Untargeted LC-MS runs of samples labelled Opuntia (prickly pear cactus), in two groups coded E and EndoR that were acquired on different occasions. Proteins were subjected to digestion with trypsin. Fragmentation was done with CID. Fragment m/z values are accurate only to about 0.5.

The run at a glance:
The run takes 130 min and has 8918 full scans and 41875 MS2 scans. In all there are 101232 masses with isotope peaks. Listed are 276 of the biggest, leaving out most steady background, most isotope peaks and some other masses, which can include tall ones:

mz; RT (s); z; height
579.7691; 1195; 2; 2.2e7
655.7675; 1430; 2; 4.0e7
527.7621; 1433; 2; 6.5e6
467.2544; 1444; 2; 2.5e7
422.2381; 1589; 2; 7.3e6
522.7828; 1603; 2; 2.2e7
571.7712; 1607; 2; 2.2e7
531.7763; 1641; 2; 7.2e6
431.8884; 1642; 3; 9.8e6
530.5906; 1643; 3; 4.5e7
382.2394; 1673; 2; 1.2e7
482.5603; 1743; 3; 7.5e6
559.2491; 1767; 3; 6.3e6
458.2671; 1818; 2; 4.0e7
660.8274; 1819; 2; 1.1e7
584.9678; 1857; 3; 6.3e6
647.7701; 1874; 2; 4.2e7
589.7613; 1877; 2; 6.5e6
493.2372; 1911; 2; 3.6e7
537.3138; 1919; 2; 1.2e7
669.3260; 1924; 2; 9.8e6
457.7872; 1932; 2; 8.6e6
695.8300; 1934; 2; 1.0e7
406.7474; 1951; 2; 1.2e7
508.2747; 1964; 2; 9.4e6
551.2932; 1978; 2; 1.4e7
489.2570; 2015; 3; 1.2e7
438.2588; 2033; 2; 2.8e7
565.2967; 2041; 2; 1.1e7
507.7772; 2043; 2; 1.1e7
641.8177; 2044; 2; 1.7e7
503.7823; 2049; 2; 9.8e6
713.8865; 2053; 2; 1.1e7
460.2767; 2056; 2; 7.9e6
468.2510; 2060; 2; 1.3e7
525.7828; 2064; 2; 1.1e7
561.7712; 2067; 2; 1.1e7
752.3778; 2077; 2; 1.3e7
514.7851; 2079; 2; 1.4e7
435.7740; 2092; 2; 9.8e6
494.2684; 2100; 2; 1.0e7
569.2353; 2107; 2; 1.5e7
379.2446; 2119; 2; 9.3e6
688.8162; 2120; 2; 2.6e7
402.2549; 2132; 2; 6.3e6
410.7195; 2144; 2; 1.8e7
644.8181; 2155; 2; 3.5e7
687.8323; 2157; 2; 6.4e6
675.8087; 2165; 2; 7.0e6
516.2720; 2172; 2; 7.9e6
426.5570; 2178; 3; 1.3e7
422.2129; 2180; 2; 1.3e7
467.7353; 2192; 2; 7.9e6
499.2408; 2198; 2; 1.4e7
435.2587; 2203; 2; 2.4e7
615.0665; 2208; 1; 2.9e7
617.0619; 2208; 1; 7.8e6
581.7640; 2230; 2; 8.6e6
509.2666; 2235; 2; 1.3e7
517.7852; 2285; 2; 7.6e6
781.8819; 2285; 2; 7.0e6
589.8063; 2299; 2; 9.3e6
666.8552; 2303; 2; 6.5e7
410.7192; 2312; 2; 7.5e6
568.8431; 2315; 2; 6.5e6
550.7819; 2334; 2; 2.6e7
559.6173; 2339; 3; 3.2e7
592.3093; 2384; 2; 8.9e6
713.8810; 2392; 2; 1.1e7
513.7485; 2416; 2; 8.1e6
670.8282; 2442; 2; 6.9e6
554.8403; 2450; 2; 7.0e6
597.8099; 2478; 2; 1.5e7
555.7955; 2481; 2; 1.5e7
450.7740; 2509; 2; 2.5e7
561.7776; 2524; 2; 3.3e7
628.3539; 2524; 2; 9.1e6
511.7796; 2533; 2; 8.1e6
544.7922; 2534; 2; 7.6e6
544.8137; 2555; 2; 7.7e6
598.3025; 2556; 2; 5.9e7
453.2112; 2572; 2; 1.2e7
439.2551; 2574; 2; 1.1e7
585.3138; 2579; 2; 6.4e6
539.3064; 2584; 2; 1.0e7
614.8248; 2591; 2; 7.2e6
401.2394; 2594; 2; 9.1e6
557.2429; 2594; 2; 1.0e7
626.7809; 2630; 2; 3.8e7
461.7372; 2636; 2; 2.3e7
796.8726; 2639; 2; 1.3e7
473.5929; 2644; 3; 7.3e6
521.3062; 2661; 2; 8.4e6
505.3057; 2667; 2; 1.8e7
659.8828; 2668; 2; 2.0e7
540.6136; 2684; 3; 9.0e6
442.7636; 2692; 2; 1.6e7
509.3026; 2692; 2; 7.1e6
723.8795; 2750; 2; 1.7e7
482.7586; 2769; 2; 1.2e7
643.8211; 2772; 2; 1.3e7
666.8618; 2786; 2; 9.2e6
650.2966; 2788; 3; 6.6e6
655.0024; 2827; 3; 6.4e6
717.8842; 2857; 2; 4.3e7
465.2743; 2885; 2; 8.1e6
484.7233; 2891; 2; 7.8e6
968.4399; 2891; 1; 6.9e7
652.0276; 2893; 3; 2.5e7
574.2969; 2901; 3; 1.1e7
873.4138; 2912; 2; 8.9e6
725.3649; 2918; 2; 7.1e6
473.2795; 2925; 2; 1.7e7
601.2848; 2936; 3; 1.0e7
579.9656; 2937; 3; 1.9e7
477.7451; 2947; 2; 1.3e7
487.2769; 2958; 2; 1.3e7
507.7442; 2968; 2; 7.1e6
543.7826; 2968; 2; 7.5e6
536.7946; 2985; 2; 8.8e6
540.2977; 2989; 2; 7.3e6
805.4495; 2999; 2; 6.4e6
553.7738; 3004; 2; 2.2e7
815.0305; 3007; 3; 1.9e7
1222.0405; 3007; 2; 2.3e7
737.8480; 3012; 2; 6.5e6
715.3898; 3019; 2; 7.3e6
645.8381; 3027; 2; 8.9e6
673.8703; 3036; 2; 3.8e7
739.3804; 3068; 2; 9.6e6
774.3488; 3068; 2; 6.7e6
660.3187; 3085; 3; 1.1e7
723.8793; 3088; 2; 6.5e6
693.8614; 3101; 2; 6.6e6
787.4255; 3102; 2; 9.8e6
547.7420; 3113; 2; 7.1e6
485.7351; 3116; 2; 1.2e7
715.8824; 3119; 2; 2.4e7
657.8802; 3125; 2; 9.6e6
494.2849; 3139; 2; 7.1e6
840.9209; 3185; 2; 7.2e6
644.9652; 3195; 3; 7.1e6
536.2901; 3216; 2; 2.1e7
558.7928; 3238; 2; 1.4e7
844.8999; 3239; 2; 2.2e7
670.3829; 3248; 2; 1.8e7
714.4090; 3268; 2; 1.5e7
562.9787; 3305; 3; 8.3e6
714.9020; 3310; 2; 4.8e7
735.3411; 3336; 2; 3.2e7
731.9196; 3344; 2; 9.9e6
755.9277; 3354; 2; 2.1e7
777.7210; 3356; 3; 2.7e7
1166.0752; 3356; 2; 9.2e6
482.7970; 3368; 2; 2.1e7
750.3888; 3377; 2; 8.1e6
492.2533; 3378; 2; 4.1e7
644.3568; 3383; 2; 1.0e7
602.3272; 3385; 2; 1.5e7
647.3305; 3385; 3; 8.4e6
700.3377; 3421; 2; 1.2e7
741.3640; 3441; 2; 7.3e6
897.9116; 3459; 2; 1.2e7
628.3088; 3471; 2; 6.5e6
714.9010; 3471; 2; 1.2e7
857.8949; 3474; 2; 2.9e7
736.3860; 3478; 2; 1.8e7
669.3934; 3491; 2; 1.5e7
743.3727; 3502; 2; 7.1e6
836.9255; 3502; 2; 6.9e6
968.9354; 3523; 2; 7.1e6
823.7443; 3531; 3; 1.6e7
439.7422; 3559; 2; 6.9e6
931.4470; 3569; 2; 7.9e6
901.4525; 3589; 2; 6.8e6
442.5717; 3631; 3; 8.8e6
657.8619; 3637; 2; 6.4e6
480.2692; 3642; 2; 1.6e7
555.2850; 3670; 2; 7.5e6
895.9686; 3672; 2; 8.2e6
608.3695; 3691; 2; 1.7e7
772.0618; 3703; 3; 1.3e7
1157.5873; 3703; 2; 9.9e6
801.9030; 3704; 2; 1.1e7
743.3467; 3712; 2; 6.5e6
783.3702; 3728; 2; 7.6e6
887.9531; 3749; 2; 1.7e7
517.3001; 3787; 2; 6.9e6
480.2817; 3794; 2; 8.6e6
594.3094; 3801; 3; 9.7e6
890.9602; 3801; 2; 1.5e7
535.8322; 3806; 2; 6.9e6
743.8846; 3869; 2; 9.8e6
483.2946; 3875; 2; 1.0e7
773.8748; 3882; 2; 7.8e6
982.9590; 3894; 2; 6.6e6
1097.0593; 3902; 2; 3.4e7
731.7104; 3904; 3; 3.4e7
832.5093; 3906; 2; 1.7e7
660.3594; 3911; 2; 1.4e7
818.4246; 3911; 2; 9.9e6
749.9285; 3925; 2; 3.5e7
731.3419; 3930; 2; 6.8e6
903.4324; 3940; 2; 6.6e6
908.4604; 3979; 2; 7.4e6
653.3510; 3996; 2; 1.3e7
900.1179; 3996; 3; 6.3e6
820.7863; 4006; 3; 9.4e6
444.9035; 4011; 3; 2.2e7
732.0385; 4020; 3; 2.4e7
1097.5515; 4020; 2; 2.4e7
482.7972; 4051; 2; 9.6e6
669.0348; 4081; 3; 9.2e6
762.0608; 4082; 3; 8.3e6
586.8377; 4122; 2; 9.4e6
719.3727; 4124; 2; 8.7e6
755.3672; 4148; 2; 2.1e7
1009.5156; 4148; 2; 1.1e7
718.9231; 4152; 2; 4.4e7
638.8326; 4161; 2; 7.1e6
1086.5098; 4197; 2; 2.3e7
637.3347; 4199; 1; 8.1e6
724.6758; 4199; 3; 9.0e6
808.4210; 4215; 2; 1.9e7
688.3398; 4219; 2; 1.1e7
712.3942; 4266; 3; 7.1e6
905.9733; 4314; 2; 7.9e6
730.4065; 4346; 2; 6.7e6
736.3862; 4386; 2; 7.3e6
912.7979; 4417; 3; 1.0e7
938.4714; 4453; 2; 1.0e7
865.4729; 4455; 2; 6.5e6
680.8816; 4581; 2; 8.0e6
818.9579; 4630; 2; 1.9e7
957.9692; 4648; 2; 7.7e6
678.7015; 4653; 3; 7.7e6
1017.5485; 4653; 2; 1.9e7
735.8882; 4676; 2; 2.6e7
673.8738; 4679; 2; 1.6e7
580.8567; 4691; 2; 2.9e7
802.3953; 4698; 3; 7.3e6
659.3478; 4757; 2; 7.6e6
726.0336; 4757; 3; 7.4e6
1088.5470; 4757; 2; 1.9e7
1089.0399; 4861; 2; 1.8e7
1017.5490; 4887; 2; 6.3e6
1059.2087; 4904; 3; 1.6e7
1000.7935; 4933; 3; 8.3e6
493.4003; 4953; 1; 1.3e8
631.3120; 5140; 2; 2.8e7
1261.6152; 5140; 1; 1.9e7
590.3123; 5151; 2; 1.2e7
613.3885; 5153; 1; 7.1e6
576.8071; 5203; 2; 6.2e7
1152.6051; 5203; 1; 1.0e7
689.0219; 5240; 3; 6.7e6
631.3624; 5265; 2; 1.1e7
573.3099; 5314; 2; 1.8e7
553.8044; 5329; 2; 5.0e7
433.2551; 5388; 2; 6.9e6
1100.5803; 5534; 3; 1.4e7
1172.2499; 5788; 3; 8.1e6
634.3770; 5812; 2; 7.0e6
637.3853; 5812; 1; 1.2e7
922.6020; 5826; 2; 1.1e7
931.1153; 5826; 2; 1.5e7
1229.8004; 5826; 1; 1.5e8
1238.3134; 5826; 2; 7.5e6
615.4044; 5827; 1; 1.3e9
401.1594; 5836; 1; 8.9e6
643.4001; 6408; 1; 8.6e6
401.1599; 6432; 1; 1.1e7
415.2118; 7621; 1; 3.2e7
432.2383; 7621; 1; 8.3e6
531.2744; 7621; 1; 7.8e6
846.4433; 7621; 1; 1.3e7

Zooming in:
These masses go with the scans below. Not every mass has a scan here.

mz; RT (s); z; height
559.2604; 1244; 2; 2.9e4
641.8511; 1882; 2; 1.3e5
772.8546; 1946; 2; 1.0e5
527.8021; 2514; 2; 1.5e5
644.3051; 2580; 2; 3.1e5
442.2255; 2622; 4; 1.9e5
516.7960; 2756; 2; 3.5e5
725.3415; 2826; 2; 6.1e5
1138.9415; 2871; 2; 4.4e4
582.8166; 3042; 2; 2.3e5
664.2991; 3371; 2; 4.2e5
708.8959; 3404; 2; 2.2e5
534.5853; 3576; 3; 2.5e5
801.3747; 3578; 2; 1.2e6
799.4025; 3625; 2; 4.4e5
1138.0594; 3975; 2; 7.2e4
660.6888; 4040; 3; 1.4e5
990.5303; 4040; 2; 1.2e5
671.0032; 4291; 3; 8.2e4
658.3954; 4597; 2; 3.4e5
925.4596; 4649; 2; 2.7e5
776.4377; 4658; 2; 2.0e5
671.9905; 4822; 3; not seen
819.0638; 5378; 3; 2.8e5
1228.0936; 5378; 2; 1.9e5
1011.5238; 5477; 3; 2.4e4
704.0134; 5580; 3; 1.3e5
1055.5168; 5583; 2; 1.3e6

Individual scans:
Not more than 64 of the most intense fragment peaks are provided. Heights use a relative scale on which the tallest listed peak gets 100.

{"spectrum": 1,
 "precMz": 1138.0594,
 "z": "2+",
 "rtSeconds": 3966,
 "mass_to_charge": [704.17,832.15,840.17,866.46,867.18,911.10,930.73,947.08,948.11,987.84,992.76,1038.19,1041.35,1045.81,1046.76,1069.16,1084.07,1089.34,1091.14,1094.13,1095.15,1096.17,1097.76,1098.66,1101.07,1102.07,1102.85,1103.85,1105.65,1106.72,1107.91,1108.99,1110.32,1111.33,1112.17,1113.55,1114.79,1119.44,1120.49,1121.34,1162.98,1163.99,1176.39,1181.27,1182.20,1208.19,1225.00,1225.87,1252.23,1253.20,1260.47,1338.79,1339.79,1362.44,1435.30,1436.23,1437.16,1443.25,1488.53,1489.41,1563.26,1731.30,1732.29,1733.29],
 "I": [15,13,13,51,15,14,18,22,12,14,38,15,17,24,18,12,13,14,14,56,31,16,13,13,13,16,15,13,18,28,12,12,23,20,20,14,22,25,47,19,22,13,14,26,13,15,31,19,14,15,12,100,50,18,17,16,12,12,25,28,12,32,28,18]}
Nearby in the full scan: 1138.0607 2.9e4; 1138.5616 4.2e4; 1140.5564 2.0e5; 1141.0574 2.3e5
Marked peaks:
704.17,y7
832.15,y8
840.17,b9
866.46,y17^2
930.73,y18^2
947.08,y9
948.11,y9 iso1
1045.81,y20^2
1094.13,y10
1095.15,y10 iso1
1181.27,b12
1182.20,b12 iso1
1435.30,y13
1436.23,y13 iso1
1443.25,b14
1489.41,y14-NH3
Sequence: ALTEEPAGADLIFDQGDNITGK, 0.45

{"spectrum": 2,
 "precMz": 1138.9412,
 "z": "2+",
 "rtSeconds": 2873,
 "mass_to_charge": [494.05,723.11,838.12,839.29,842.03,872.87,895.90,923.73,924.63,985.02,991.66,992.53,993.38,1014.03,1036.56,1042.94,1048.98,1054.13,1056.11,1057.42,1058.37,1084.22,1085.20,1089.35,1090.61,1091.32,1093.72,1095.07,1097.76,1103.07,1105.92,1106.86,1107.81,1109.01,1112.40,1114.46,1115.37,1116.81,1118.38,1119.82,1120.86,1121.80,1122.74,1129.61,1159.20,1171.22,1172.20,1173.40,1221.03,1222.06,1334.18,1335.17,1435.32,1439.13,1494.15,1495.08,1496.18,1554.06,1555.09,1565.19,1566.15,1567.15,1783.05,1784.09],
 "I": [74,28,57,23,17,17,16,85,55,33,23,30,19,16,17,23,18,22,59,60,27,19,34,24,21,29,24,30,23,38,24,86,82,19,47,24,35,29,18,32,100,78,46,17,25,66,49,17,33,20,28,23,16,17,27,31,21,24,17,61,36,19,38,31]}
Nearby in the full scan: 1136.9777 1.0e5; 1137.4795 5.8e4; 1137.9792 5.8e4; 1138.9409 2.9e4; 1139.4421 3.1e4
Marked peaks:
494.05,y4
723.11,y6
838.12,y7
839.29,y7 iso1
985.02,y8
1056.11,y9
1057.42,y18^2
1105.92,b9
1129.61,p-H2O^2
1171.22,y10
1172.20,y10 iso1
1221.03,b10
1222.06,b10 iso1
1334.18,y11
1335.17,y11 iso1
1439.13,b12
1494.15,y12
1495.08,y12 iso1
1565.19,y13
1566.15,y13 iso1
Sequence: YGEM(+15.99)SQAC(+57.02)YDAFDNDPYSK, 0.99

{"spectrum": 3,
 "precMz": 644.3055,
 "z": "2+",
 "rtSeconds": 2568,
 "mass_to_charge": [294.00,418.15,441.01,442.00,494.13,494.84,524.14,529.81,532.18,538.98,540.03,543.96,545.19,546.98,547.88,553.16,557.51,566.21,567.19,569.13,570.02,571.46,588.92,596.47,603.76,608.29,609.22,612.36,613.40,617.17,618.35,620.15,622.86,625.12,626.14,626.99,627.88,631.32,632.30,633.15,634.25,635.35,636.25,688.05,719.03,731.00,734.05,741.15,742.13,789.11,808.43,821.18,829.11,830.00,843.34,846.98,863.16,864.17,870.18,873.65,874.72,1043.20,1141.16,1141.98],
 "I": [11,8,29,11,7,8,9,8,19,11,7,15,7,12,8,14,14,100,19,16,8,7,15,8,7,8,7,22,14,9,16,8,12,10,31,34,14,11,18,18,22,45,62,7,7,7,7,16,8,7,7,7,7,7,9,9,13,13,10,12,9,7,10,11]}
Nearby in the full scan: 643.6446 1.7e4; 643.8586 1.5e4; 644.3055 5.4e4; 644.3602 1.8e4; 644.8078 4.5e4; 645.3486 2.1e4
Marked peaks:
294.00,y2
418.15,b4
441.01,y3
442.00,y3 iso1
546.98,b5
566.21,y9^2
569.13,y4
570.02,y4 iso1
635.35,p-H2O^2
636.25,p-NH3^2
719.03,b7
741.15,y6
742.13,y6 iso1
829.11,b8-H2O
830.00,b8-NH3
846.98,b8
870.18,y7
1141.16,b10
Sequence: GVNM(+15.99)ETAQFFK, 0.99

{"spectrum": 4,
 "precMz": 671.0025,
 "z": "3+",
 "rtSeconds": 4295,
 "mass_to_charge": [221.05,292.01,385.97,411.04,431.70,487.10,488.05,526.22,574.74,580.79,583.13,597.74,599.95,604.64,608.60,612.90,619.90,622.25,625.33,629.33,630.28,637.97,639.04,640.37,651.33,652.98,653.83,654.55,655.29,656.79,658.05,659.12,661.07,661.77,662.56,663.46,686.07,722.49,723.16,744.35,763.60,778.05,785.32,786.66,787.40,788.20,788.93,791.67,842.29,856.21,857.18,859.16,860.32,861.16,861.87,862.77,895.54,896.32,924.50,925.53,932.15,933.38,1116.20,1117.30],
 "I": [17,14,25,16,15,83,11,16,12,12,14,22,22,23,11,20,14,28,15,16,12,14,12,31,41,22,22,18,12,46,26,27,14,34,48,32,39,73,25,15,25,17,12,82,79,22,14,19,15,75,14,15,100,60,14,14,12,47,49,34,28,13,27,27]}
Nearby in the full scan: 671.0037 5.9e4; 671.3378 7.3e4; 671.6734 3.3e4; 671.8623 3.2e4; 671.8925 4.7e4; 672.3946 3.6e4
Marked peaks:
221.05,b2
292.01,b3
526.22,y4
722.49,y12^2
786.66,y6
787.40,y13^2
860.32,y14^2
896.32,y15^2
924.50,y16^2
Sequence: YGAFEINDTDVFILTHR, 0.95

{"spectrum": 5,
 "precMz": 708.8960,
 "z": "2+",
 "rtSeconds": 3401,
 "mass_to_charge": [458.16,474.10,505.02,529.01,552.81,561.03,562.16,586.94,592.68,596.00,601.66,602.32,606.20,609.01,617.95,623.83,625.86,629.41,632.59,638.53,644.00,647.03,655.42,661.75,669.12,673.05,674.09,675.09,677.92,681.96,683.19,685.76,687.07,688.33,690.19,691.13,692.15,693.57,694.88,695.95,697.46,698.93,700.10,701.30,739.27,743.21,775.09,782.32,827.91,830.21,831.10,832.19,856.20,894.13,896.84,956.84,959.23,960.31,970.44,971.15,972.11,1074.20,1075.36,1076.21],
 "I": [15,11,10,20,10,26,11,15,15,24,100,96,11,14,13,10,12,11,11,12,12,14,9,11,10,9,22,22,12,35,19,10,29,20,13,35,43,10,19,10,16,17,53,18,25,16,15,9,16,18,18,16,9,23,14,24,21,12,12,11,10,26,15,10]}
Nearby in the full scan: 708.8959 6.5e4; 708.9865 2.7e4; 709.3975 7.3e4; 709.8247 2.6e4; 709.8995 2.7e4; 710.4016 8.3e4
Marked peaks:
458.16,b4
474.10,y3
561.03,y4
562.16,y4 iso1
601.66,y10^2
644.00,b6
674.09,y5
700.10,p-H2O^2
743.21,b7
830.21,y7
856.20,b8
959.23,y8
960.31,y8 iso1
Sequence: TIKDEGVLSLWR, 0.99

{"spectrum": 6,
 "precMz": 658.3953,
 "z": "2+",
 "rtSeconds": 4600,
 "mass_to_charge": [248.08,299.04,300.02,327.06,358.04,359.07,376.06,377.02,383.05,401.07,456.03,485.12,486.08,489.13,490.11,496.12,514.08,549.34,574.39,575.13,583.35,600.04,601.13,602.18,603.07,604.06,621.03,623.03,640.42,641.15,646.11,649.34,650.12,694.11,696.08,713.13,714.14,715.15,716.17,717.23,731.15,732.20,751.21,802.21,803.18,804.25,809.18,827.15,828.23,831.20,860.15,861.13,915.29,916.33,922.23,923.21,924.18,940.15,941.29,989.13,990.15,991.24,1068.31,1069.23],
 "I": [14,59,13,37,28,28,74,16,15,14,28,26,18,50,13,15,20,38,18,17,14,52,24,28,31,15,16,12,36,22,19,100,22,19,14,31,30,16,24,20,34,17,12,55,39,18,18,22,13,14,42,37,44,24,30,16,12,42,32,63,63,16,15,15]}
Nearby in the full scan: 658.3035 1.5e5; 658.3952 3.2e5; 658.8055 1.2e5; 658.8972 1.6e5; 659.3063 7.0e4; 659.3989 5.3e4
Marked peaks:
376.06,y3
377.02,y3 iso1
383.05,b4-H2O
401.07,b4
489.13,y4
490.11,y4 iso1
496.12,b5-H2O
514.08,b5
602.18,y5
649.34,p-H2O^2
696.08,b7-H2O
731.15,y6
732.20,y6 iso1
802.21,y7
809.18,b8-H2O
827.15,b8
828.23,b8 iso1
915.29,y8
916.33,y8 iso1
1068.31,b10
Sequence: LSSIIAEILQTK, 0.99

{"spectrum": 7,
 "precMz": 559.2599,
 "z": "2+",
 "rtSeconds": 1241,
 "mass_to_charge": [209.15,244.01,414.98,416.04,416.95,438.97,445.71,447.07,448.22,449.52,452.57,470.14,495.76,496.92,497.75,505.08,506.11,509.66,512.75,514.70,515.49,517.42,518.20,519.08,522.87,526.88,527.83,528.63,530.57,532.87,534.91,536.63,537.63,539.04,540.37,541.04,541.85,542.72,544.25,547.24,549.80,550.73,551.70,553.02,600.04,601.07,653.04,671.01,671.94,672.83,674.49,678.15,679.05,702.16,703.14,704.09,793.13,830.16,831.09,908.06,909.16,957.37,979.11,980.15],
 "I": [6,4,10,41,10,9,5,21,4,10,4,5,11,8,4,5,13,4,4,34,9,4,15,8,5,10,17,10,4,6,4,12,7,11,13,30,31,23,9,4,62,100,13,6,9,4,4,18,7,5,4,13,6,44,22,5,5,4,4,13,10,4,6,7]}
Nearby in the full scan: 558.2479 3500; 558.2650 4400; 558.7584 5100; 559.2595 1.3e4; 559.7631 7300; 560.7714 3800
Marked peaks:
416.04,b4
416.95,b4 iso1
447.07,y5
448.22,y5 iso1
518.20,y6
549.80,p-H2O^2
600.04,b6
601.07,b6 iso1
653.04,b7-H2O
671.01,b7
671.94,b7 iso1
702.16,y8
703.14,y8 iso1
957.37,b10
Sequence: TANEPSAGTQAA, 0.98

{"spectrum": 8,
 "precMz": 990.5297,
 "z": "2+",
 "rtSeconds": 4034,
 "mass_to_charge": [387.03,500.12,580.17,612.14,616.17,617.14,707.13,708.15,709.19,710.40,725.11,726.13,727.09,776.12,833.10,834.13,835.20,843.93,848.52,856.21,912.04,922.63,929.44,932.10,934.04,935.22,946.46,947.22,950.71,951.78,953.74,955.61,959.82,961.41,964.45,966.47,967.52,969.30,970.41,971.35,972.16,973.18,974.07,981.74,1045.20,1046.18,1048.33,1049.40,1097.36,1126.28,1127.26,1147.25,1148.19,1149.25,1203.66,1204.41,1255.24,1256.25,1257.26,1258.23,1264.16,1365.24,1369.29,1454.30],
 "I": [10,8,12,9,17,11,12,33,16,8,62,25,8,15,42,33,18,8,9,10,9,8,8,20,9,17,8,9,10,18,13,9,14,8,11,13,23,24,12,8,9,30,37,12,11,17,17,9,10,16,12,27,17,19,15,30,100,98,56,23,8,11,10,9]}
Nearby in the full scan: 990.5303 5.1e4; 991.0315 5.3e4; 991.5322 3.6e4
Marked peaks:
612.14,b6
616.17,y5
707.13,b7-H2O
708.15,b7-NH3
709.19,b7-NH3 iso1
725.11,b7
726.13,b7 iso1
776.12,y6
833.10,y7
932.10,y8
935.22,b9
1045.20,y9
1048.33,b10
1049.40,b10 iso1
1204.41,b12
1255.24,y11
1256.25,y11 iso1
Sequence: GQVQQAIPLLVGC(+57.02)PAC(+57.02)LR, 0.99

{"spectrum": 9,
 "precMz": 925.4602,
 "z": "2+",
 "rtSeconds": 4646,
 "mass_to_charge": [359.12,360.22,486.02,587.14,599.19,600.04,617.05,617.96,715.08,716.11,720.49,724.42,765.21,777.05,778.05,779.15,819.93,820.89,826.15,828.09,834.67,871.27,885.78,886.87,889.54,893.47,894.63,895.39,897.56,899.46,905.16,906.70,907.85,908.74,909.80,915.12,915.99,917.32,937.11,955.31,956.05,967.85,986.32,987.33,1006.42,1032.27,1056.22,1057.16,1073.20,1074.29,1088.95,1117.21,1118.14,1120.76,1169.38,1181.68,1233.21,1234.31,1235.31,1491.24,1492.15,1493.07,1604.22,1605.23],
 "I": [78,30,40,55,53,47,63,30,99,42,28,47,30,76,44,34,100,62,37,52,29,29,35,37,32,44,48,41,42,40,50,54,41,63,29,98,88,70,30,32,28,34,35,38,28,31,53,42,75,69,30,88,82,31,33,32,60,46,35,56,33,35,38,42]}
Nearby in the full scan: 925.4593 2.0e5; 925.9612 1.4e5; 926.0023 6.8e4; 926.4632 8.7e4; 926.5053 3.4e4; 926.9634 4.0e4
Marked peaks:
359.12,y3
587.14,y5
617.05,b5
617.96,b5 iso1
715.08,y6
716.11,y6 iso1
724.42,y13^2
777.05,b6
778.05,b6 iso1
828.09,y7
915.12,y8
986.32,y9
1073.20,y10
1233.21,y11
1234.31,y11 iso1
1491.24,b13
1492.15,b13 iso1
Sequence: (-17.03)-QQYTLC(+57.02)SASLQDIIAR, 0.99

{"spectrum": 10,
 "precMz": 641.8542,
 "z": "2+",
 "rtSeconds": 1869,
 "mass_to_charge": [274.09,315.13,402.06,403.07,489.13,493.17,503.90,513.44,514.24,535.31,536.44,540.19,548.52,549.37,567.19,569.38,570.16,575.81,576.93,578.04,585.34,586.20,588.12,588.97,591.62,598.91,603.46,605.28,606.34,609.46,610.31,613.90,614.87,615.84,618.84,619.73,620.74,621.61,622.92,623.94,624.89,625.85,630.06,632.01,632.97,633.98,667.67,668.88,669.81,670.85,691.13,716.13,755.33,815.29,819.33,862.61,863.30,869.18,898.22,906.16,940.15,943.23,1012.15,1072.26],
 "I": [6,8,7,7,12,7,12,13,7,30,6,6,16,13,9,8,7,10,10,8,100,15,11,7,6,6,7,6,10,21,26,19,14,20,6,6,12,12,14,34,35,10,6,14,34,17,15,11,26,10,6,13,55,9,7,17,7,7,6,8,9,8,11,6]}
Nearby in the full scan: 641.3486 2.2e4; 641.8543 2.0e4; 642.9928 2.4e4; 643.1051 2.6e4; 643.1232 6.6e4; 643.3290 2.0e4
Marked peaks:
315.13,y3
402.06,y4
489.13,y5
567.19,b5
585.34,y11^2
588.12,y6
632.97,p-H2O^2
815.29,y8
Sequence: IPEQVQVSSPAK, 0.99

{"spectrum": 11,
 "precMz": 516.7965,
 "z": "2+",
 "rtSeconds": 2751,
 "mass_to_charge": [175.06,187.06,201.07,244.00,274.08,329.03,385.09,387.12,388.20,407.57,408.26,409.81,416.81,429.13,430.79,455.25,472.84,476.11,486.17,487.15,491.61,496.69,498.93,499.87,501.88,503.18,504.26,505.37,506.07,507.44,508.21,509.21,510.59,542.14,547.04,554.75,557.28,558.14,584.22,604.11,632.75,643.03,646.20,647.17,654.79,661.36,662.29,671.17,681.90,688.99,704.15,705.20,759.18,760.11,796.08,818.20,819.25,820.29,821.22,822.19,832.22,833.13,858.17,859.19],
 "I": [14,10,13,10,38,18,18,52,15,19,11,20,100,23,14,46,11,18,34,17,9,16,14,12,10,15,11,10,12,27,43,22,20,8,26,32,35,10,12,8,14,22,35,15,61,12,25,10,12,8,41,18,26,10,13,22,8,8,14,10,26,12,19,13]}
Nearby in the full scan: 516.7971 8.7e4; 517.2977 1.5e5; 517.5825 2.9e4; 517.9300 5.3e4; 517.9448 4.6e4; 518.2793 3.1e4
Marked peaks:
175.06,y1
201.07,b2
274.08,y2
329.03,b3
387.12,y3
388.20,y3 iso1
416.81,y7^2
476.11,b4
486.17,y4
547.04,b5
557.28,y5
558.14,y5 iso1
646.20,b6
647.17,b6 iso1
704.15,y6
705.20,y6 iso1
759.18,b7
760.11,b7 iso1
832.22,y7
833.13,y7 iso1
858.17,b8
859.19,b8 iso1
Sequence: AEQFAVLVR, 0.99

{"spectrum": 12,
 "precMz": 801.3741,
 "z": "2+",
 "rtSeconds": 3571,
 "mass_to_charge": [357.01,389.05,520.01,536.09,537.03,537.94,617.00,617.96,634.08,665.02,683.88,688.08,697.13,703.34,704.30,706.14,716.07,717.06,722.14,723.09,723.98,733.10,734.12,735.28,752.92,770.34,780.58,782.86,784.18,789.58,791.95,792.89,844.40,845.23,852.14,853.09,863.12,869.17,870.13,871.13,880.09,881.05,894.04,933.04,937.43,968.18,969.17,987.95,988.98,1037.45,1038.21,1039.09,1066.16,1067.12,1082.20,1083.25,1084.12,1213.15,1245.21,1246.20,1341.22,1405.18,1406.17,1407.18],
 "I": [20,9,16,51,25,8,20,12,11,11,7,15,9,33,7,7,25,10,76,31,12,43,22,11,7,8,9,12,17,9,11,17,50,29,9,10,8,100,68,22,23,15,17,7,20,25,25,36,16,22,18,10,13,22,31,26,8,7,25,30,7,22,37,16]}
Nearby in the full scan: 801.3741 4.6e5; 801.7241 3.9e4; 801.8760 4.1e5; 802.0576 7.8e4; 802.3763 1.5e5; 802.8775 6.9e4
Marked peaks:
357.01,b3
389.05,y3
520.01,b4
536.09,y4
537.03,y4 iso1
617.00,b5-NH3
634.08,b5
665.02,y5
703.34,y11^2
716.07,b6-NH3
717.06,b6-NH3 iso1
722.14,y6
723.09,y6 iso1
733.10,b6
734.12,b6 iso1
752.92,y12^2
791.95,p-H2O^2
852.14,y7-NH3 or a7
863.12,b7-NH3
869.17,y7
870.13,y7 iso1
880.09,b7
881.05,b7 iso1
968.18,y8
1066.16,b9
1082.20,y9
1083.25,y9 iso1
1213.15,b10
1245.21,y10
1341.22,b11
1405.18,y11
Sequence: PVC(+57.02)YNVFGEFQNK, 0.99

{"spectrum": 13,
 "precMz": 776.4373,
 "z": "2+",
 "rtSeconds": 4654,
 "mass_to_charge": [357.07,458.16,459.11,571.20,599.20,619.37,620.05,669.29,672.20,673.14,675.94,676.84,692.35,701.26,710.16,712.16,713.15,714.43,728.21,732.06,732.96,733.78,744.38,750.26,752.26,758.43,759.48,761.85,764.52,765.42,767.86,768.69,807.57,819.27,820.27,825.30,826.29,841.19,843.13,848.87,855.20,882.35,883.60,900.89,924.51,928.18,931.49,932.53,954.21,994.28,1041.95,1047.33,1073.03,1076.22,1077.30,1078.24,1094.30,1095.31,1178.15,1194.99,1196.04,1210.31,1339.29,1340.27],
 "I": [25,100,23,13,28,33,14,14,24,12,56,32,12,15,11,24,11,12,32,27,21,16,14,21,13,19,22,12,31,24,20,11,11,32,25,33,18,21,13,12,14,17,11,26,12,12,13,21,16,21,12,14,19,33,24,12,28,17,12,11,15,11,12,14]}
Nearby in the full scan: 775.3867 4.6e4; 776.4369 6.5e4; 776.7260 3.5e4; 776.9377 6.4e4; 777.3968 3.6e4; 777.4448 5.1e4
Marked peaks:
357.07,y3
458.16,y4
459.11,y4 iso1
571.20,y5
620.05,b5
672.20,y6
673.14,y6 iso1
819.27,y7
932.53,y8
1047.33,y9
1094.30,b9
1095.31,b9 iso1
1210.31,y10
Sequence: VLEYDIFTITPIK, 0.99

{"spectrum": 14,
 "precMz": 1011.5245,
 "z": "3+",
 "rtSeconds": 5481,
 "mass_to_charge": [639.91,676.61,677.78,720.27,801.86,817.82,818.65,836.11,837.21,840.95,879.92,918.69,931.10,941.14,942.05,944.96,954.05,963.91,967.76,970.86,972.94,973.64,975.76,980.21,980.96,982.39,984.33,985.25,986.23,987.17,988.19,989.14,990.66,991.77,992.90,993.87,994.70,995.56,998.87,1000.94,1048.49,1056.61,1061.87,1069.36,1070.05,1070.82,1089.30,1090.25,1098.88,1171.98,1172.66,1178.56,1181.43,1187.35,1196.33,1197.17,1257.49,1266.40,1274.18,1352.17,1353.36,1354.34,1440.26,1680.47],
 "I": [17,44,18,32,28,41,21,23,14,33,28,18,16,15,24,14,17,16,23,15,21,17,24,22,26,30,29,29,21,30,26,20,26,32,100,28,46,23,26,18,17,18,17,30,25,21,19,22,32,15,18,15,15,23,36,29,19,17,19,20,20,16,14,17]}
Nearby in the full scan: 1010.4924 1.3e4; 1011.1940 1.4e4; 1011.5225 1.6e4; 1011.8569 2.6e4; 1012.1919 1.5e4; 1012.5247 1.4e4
Marked peaks:
720.27,y13^2
801.86,y14^2
879.92,y16^2 or b17-H2O^2
972.94,y18^2 or b19-H2O^2
982.39,b19^2
990.66,b9
1069.36,y9
1070.05,y20^2
1098.88,y21^2
1171.98,y22^2
1196.33,b23^2
Sequence: VLLDTFFGPPSVGVYSPSVQSTLYQMAK via the M+1 peak, 0.85

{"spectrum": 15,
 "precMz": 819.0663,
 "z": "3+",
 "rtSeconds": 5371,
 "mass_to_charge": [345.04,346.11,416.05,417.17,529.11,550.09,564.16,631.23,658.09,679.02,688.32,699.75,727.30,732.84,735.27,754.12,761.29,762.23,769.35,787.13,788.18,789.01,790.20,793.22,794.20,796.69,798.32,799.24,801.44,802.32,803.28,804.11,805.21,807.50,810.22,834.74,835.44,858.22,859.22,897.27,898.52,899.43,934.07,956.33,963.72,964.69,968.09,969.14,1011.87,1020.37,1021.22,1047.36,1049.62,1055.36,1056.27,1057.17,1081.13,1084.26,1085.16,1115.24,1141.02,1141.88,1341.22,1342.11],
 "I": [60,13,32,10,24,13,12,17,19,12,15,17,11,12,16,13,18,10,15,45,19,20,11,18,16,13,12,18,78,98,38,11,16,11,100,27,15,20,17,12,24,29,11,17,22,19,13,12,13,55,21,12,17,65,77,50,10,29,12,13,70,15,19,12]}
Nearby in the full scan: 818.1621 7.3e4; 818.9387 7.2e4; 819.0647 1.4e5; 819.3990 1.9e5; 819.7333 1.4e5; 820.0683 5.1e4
Marked peaks:
345.04,y3
416.05,y4
417.17,y4 iso1
529.11,y5
631.23,y12^2
658.09,y6
699.75,b12^2
735.27,b13^2
761.29,y14^2
787.13,b7 or y7
799.24,b14^2
834.74,y15^2 or b15^2
858.22,y8
899.43,b16^2
934.07,b8
956.33,y17^2
963.72,b17^2
1020.37,b18^2
1049.62,y19^2
1056.27,b19^2
1081.13,b9
1084.26,b20^2
1141.02,b21^2
Sequence: EEVGEENFFLFGAQAEEIAGLR, 0.99

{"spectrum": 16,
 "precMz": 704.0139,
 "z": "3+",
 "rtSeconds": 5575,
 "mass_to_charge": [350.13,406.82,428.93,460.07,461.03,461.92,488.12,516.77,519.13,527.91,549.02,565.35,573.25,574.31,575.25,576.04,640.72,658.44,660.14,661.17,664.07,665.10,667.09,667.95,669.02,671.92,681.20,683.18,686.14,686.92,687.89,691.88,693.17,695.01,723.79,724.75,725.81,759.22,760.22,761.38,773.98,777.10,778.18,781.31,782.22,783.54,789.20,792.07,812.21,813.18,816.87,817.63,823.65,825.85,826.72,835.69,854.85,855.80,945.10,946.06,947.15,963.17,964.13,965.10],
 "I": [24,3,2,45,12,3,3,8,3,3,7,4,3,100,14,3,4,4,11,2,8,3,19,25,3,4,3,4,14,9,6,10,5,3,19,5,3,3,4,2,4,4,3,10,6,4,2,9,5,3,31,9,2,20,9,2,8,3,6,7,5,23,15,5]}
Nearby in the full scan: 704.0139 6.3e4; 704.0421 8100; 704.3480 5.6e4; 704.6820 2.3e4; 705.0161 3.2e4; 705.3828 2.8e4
Marked peaks:
460.07,y4
461.03,y4 iso1
516.77,y9^2
549.02,b5
574.31,y10^2
660.14,y6
661.17,y6 iso1
664.07,b6
665.10,b6 iso1
667.09,y11^2
723.79,y12^2
759.22,b7-H2O
777.10,b7
781.31,y13^2
816.87,b14-H2O^2
825.85,b14^2
854.85,y14^2
963.17,b8
964.13,b8 iso1
Sequence: SSNLFDLWDPFQSLPSTR, 0.99

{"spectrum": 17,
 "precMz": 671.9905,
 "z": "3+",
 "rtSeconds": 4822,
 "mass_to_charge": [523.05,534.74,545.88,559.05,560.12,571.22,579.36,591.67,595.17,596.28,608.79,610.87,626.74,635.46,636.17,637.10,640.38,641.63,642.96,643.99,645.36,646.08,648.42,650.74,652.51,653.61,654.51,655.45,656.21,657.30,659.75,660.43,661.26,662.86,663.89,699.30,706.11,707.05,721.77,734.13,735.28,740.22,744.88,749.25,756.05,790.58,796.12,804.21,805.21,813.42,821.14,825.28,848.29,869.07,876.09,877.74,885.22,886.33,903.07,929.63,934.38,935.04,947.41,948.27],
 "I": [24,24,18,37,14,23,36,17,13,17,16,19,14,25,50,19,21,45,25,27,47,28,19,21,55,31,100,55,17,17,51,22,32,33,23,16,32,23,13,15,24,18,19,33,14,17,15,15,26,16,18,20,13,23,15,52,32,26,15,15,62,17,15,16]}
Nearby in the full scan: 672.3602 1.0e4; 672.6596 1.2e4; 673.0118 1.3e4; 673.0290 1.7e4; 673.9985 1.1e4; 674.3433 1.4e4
Marked peaks:
559.05,y4
560.12,y4 iso1
654.51,b12^2
706.11,y5
805.21,y6
821.14,b14^2
877.74,b15^2
885.22,y15^2
934.38,b16^2
Sequence: DEFENNSASSQVFWLLK, 0.90

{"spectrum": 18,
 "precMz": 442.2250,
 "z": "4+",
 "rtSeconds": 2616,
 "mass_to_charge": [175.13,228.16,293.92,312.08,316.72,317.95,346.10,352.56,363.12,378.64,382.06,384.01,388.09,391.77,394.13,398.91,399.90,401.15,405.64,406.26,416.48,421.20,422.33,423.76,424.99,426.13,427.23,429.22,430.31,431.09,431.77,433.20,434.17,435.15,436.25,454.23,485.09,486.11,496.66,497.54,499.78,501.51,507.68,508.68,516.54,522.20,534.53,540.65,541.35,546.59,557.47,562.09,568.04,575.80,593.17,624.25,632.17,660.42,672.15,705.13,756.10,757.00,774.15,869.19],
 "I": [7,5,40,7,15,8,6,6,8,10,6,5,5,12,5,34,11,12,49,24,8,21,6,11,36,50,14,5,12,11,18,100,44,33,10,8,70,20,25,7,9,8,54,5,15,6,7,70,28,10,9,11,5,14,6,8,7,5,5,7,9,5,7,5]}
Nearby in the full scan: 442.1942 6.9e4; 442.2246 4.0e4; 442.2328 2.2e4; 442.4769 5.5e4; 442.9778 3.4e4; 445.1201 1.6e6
Marked peaks:
175.13,y1
228.16,b3
312.08,y2
388.09,b4
391.77,y6^2
424.99,y3
496.66,y8^2
562.09,y4
575.80,y10^2
Sequence: GAVC(+57.02)LDGTLPGYHLHR, 0.98

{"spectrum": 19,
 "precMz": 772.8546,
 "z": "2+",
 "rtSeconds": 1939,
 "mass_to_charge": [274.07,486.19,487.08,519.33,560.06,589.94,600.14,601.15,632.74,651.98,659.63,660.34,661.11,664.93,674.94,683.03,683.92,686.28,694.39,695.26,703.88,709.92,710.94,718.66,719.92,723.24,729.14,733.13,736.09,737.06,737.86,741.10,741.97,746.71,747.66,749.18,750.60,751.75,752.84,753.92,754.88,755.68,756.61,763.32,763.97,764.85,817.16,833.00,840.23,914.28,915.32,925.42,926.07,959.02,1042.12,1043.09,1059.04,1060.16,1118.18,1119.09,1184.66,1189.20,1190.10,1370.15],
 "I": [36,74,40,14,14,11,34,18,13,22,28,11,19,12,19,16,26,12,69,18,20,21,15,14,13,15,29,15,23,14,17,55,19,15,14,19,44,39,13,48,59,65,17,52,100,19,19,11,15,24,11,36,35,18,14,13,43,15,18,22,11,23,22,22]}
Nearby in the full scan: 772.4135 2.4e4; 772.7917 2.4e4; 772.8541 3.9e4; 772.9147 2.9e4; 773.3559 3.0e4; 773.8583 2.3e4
Marked peaks:
274.07,y2
486.19,y4
600.14,y5
601.15,y5 iso1
659.63,y11^2
683.03,b6-H2O
729.14,y6
763.97,p-H2O^2
1059.04,b9
1060.16,b9 iso1
1118.18,y9
1189.20,y10
1190.10,y10 iso1
Sequence: LLEAC(+57.02)NDENPDVR, 0.99

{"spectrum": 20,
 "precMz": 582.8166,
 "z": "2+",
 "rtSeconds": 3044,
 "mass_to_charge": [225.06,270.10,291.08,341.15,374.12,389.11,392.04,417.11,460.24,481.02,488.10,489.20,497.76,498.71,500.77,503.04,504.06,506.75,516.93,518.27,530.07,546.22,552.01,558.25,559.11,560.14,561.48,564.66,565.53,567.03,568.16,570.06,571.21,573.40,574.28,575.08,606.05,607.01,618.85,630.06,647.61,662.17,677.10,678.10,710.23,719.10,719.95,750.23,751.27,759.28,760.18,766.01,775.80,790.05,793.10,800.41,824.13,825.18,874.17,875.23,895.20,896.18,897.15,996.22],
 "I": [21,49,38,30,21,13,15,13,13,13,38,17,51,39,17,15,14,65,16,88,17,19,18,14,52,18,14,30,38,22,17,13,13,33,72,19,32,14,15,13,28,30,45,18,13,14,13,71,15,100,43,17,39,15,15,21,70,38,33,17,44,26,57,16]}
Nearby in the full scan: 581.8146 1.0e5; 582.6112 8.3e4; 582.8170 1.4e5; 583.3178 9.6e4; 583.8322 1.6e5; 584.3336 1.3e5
Marked peaks:
270.10,b3
291.08,y3
341.15,b4
392.04,y4
488.10,b5
489.20,b5 iso1
497.76,y10^2
559.11,b6
560.14,b6 iso1
573.40,p-H2O^2
606.05,y6
607.01,y6 iso1
677.10,y7
678.10,y7 iso1
824.13,y8
825.18,y8 iso1
874.17,b9
875.23,b9 iso1
895.20,y9
896.18,y9 iso1
Sequence: GLVAFADVTSGK, 0.99

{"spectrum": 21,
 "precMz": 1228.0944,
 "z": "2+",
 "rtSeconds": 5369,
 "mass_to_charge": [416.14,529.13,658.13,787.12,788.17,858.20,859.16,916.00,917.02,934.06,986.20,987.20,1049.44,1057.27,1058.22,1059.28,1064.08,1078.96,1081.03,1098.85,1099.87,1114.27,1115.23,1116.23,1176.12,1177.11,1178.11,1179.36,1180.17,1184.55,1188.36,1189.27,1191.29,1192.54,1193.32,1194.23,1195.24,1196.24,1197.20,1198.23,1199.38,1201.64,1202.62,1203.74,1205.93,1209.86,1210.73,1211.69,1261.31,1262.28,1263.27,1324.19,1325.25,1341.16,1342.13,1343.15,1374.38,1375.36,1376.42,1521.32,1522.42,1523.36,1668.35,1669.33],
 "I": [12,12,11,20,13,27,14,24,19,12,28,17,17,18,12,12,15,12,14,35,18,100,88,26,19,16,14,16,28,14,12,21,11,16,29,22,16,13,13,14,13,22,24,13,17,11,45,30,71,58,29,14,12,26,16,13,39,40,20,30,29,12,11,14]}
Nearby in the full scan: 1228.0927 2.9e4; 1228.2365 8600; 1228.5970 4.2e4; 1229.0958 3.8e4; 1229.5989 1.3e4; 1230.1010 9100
The same neutral mass as scan 15, at another charge and at about the same time. The peaks in common include that scan's b8, b9, y5, y6, y8 and y19^2.
Marked peaks:
529.13,y5
658.13,y6
787.12,y7
858.20,y8
859.16,y8 iso1
916.00,b8-H2O
934.06,b8
986.20,y9
987.20,y9 iso1
1049.44,y19^2
1057.27,y10
1058.22,y10 iso1
1064.08,b9-NH3
1081.03,b9
1098.85,y20^2
1114.27,y11
1115.23,y11 iso1
1194.23,b10
1195.24,b10 iso1
1261.31,y12
1262.28,y12 iso1
1324.19,b11-NH3
1325.25,b11-NH3 iso1
1341.16,b11
1342.13,b11 iso1
1374.38,y13
1375.36,y13 iso1
1521.32,y14
1522.42,y14 iso1
1668.35,b15
1669.33,b15 iso1
Sequence: EEVGEENFFLFGAQAEEIAGLR, 0.99

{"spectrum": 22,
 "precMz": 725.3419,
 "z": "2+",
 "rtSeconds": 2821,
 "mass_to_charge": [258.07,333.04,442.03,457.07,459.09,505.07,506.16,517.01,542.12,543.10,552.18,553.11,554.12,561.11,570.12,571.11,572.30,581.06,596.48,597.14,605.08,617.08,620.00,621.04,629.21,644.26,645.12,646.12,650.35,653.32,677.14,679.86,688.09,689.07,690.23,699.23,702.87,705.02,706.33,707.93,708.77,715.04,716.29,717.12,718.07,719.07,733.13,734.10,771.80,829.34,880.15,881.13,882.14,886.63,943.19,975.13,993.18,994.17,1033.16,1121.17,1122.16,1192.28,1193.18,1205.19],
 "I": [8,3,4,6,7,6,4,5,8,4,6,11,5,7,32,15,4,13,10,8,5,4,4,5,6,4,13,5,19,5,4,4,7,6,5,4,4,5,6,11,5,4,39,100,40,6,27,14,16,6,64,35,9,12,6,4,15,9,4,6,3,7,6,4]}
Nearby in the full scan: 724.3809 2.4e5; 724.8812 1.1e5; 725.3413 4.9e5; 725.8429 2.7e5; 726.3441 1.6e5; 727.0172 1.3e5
Marked peaks:
258.07,b2
333.04,y3
457.07,b4
505.07,y5
542.12,a5
553.11,b5-NH3
554.12,b5-NH3 iso1
561.11,y10^2
570.12,b5
571.11,b5 iso1
596.48,y11^2
620.00,y6
699.23,y7-H2O
715.04,b6-H2O
716.29,p-H2O^2
717.12,y7
718.07,y7 iso1
733.13,b6
734.10,b6 iso1
880.15,y8
881.13,y8 iso1
993.18,y9
994.17,y9 iso1
1192.28,y11
1193.18,y11 iso1
Sequence: AWAQLYPDGDASR, 0.99

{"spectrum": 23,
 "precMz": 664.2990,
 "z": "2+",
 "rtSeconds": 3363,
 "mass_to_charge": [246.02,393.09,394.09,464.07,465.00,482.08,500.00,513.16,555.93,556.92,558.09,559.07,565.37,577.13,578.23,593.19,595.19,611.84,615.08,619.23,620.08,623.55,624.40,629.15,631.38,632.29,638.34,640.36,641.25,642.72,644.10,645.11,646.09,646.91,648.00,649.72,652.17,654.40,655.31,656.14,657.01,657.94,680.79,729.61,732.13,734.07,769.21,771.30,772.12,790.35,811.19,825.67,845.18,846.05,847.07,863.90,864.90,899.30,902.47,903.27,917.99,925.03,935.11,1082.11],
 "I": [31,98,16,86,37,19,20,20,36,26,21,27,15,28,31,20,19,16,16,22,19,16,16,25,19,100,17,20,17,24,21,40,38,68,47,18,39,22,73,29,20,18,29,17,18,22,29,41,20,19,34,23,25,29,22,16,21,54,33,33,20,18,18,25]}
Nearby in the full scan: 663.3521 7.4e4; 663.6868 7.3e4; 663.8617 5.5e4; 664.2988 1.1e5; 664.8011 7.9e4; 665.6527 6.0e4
Marked peaks:
246.02,y2
393.09,y3
394.09,y3 iso1
464.07,y4
500.00,b5-NH3
577.13,y5
578.23,y10^2
655.31,p-H2O^2
734.07,b7-NH3
811.19,y7
935.11,b9
Sequence: GDDDNFSLAFAR, 0.99

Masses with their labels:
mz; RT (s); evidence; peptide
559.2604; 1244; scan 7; TANEPSAGTQAA
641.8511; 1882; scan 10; IPEQVQVSSPAK
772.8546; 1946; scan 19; LLEAC(+57.02)NDENPDVR
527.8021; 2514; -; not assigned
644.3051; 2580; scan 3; GVNM(+15.99)ETAQFFK
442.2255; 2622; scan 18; GAVC(+57.02)LDGTLPGYHLHR
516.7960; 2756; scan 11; AEQFAVLVR
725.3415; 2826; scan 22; AWAQLYPDGDASR
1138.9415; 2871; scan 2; YGEM(+15.99)SQAC(+57.02)YDAFDNDPYSK
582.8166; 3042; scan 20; GLVAFADVTSGK
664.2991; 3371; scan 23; GDDDNFSLAFAR
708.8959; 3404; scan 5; TIKDEGVLSLWR
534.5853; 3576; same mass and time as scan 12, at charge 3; PVC(+57.02)YNVFGEFQNK
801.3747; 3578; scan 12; PVC(+57.02)YNVFGEFQNK
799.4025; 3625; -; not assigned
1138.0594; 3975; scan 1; ALTEEPAGADLIFDQGDNITGK (only a guess)
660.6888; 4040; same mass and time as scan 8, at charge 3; GQVQQAIPLLVGC(+57.02)PAC(+57.02)LR
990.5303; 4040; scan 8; GQVQQAIPLLVGC(+57.02)PAC(+57.02)LR
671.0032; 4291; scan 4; YGAFEINDTDVFILTHR
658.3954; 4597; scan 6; LSSIIAEILQTK
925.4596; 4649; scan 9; (-17.03)-QQYTLC(+57.02)SASLQDIIAR
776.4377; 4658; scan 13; VLEYDIFTITPIK
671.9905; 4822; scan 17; DEFENNSASSQVFWLLK
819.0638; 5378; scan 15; EEVGEENFFLFGAQAEEIAGLR
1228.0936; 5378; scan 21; EEVGEENFFLFGAQAEEIAGLR
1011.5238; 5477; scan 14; VLLDTFFGPPSVGVYSPSVQSTLYQMAK via the M+1 peak
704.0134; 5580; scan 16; SSNLFDLWDPFQSLPSTR
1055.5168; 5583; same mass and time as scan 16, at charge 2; SSNLFDLWDPFQSLPSTR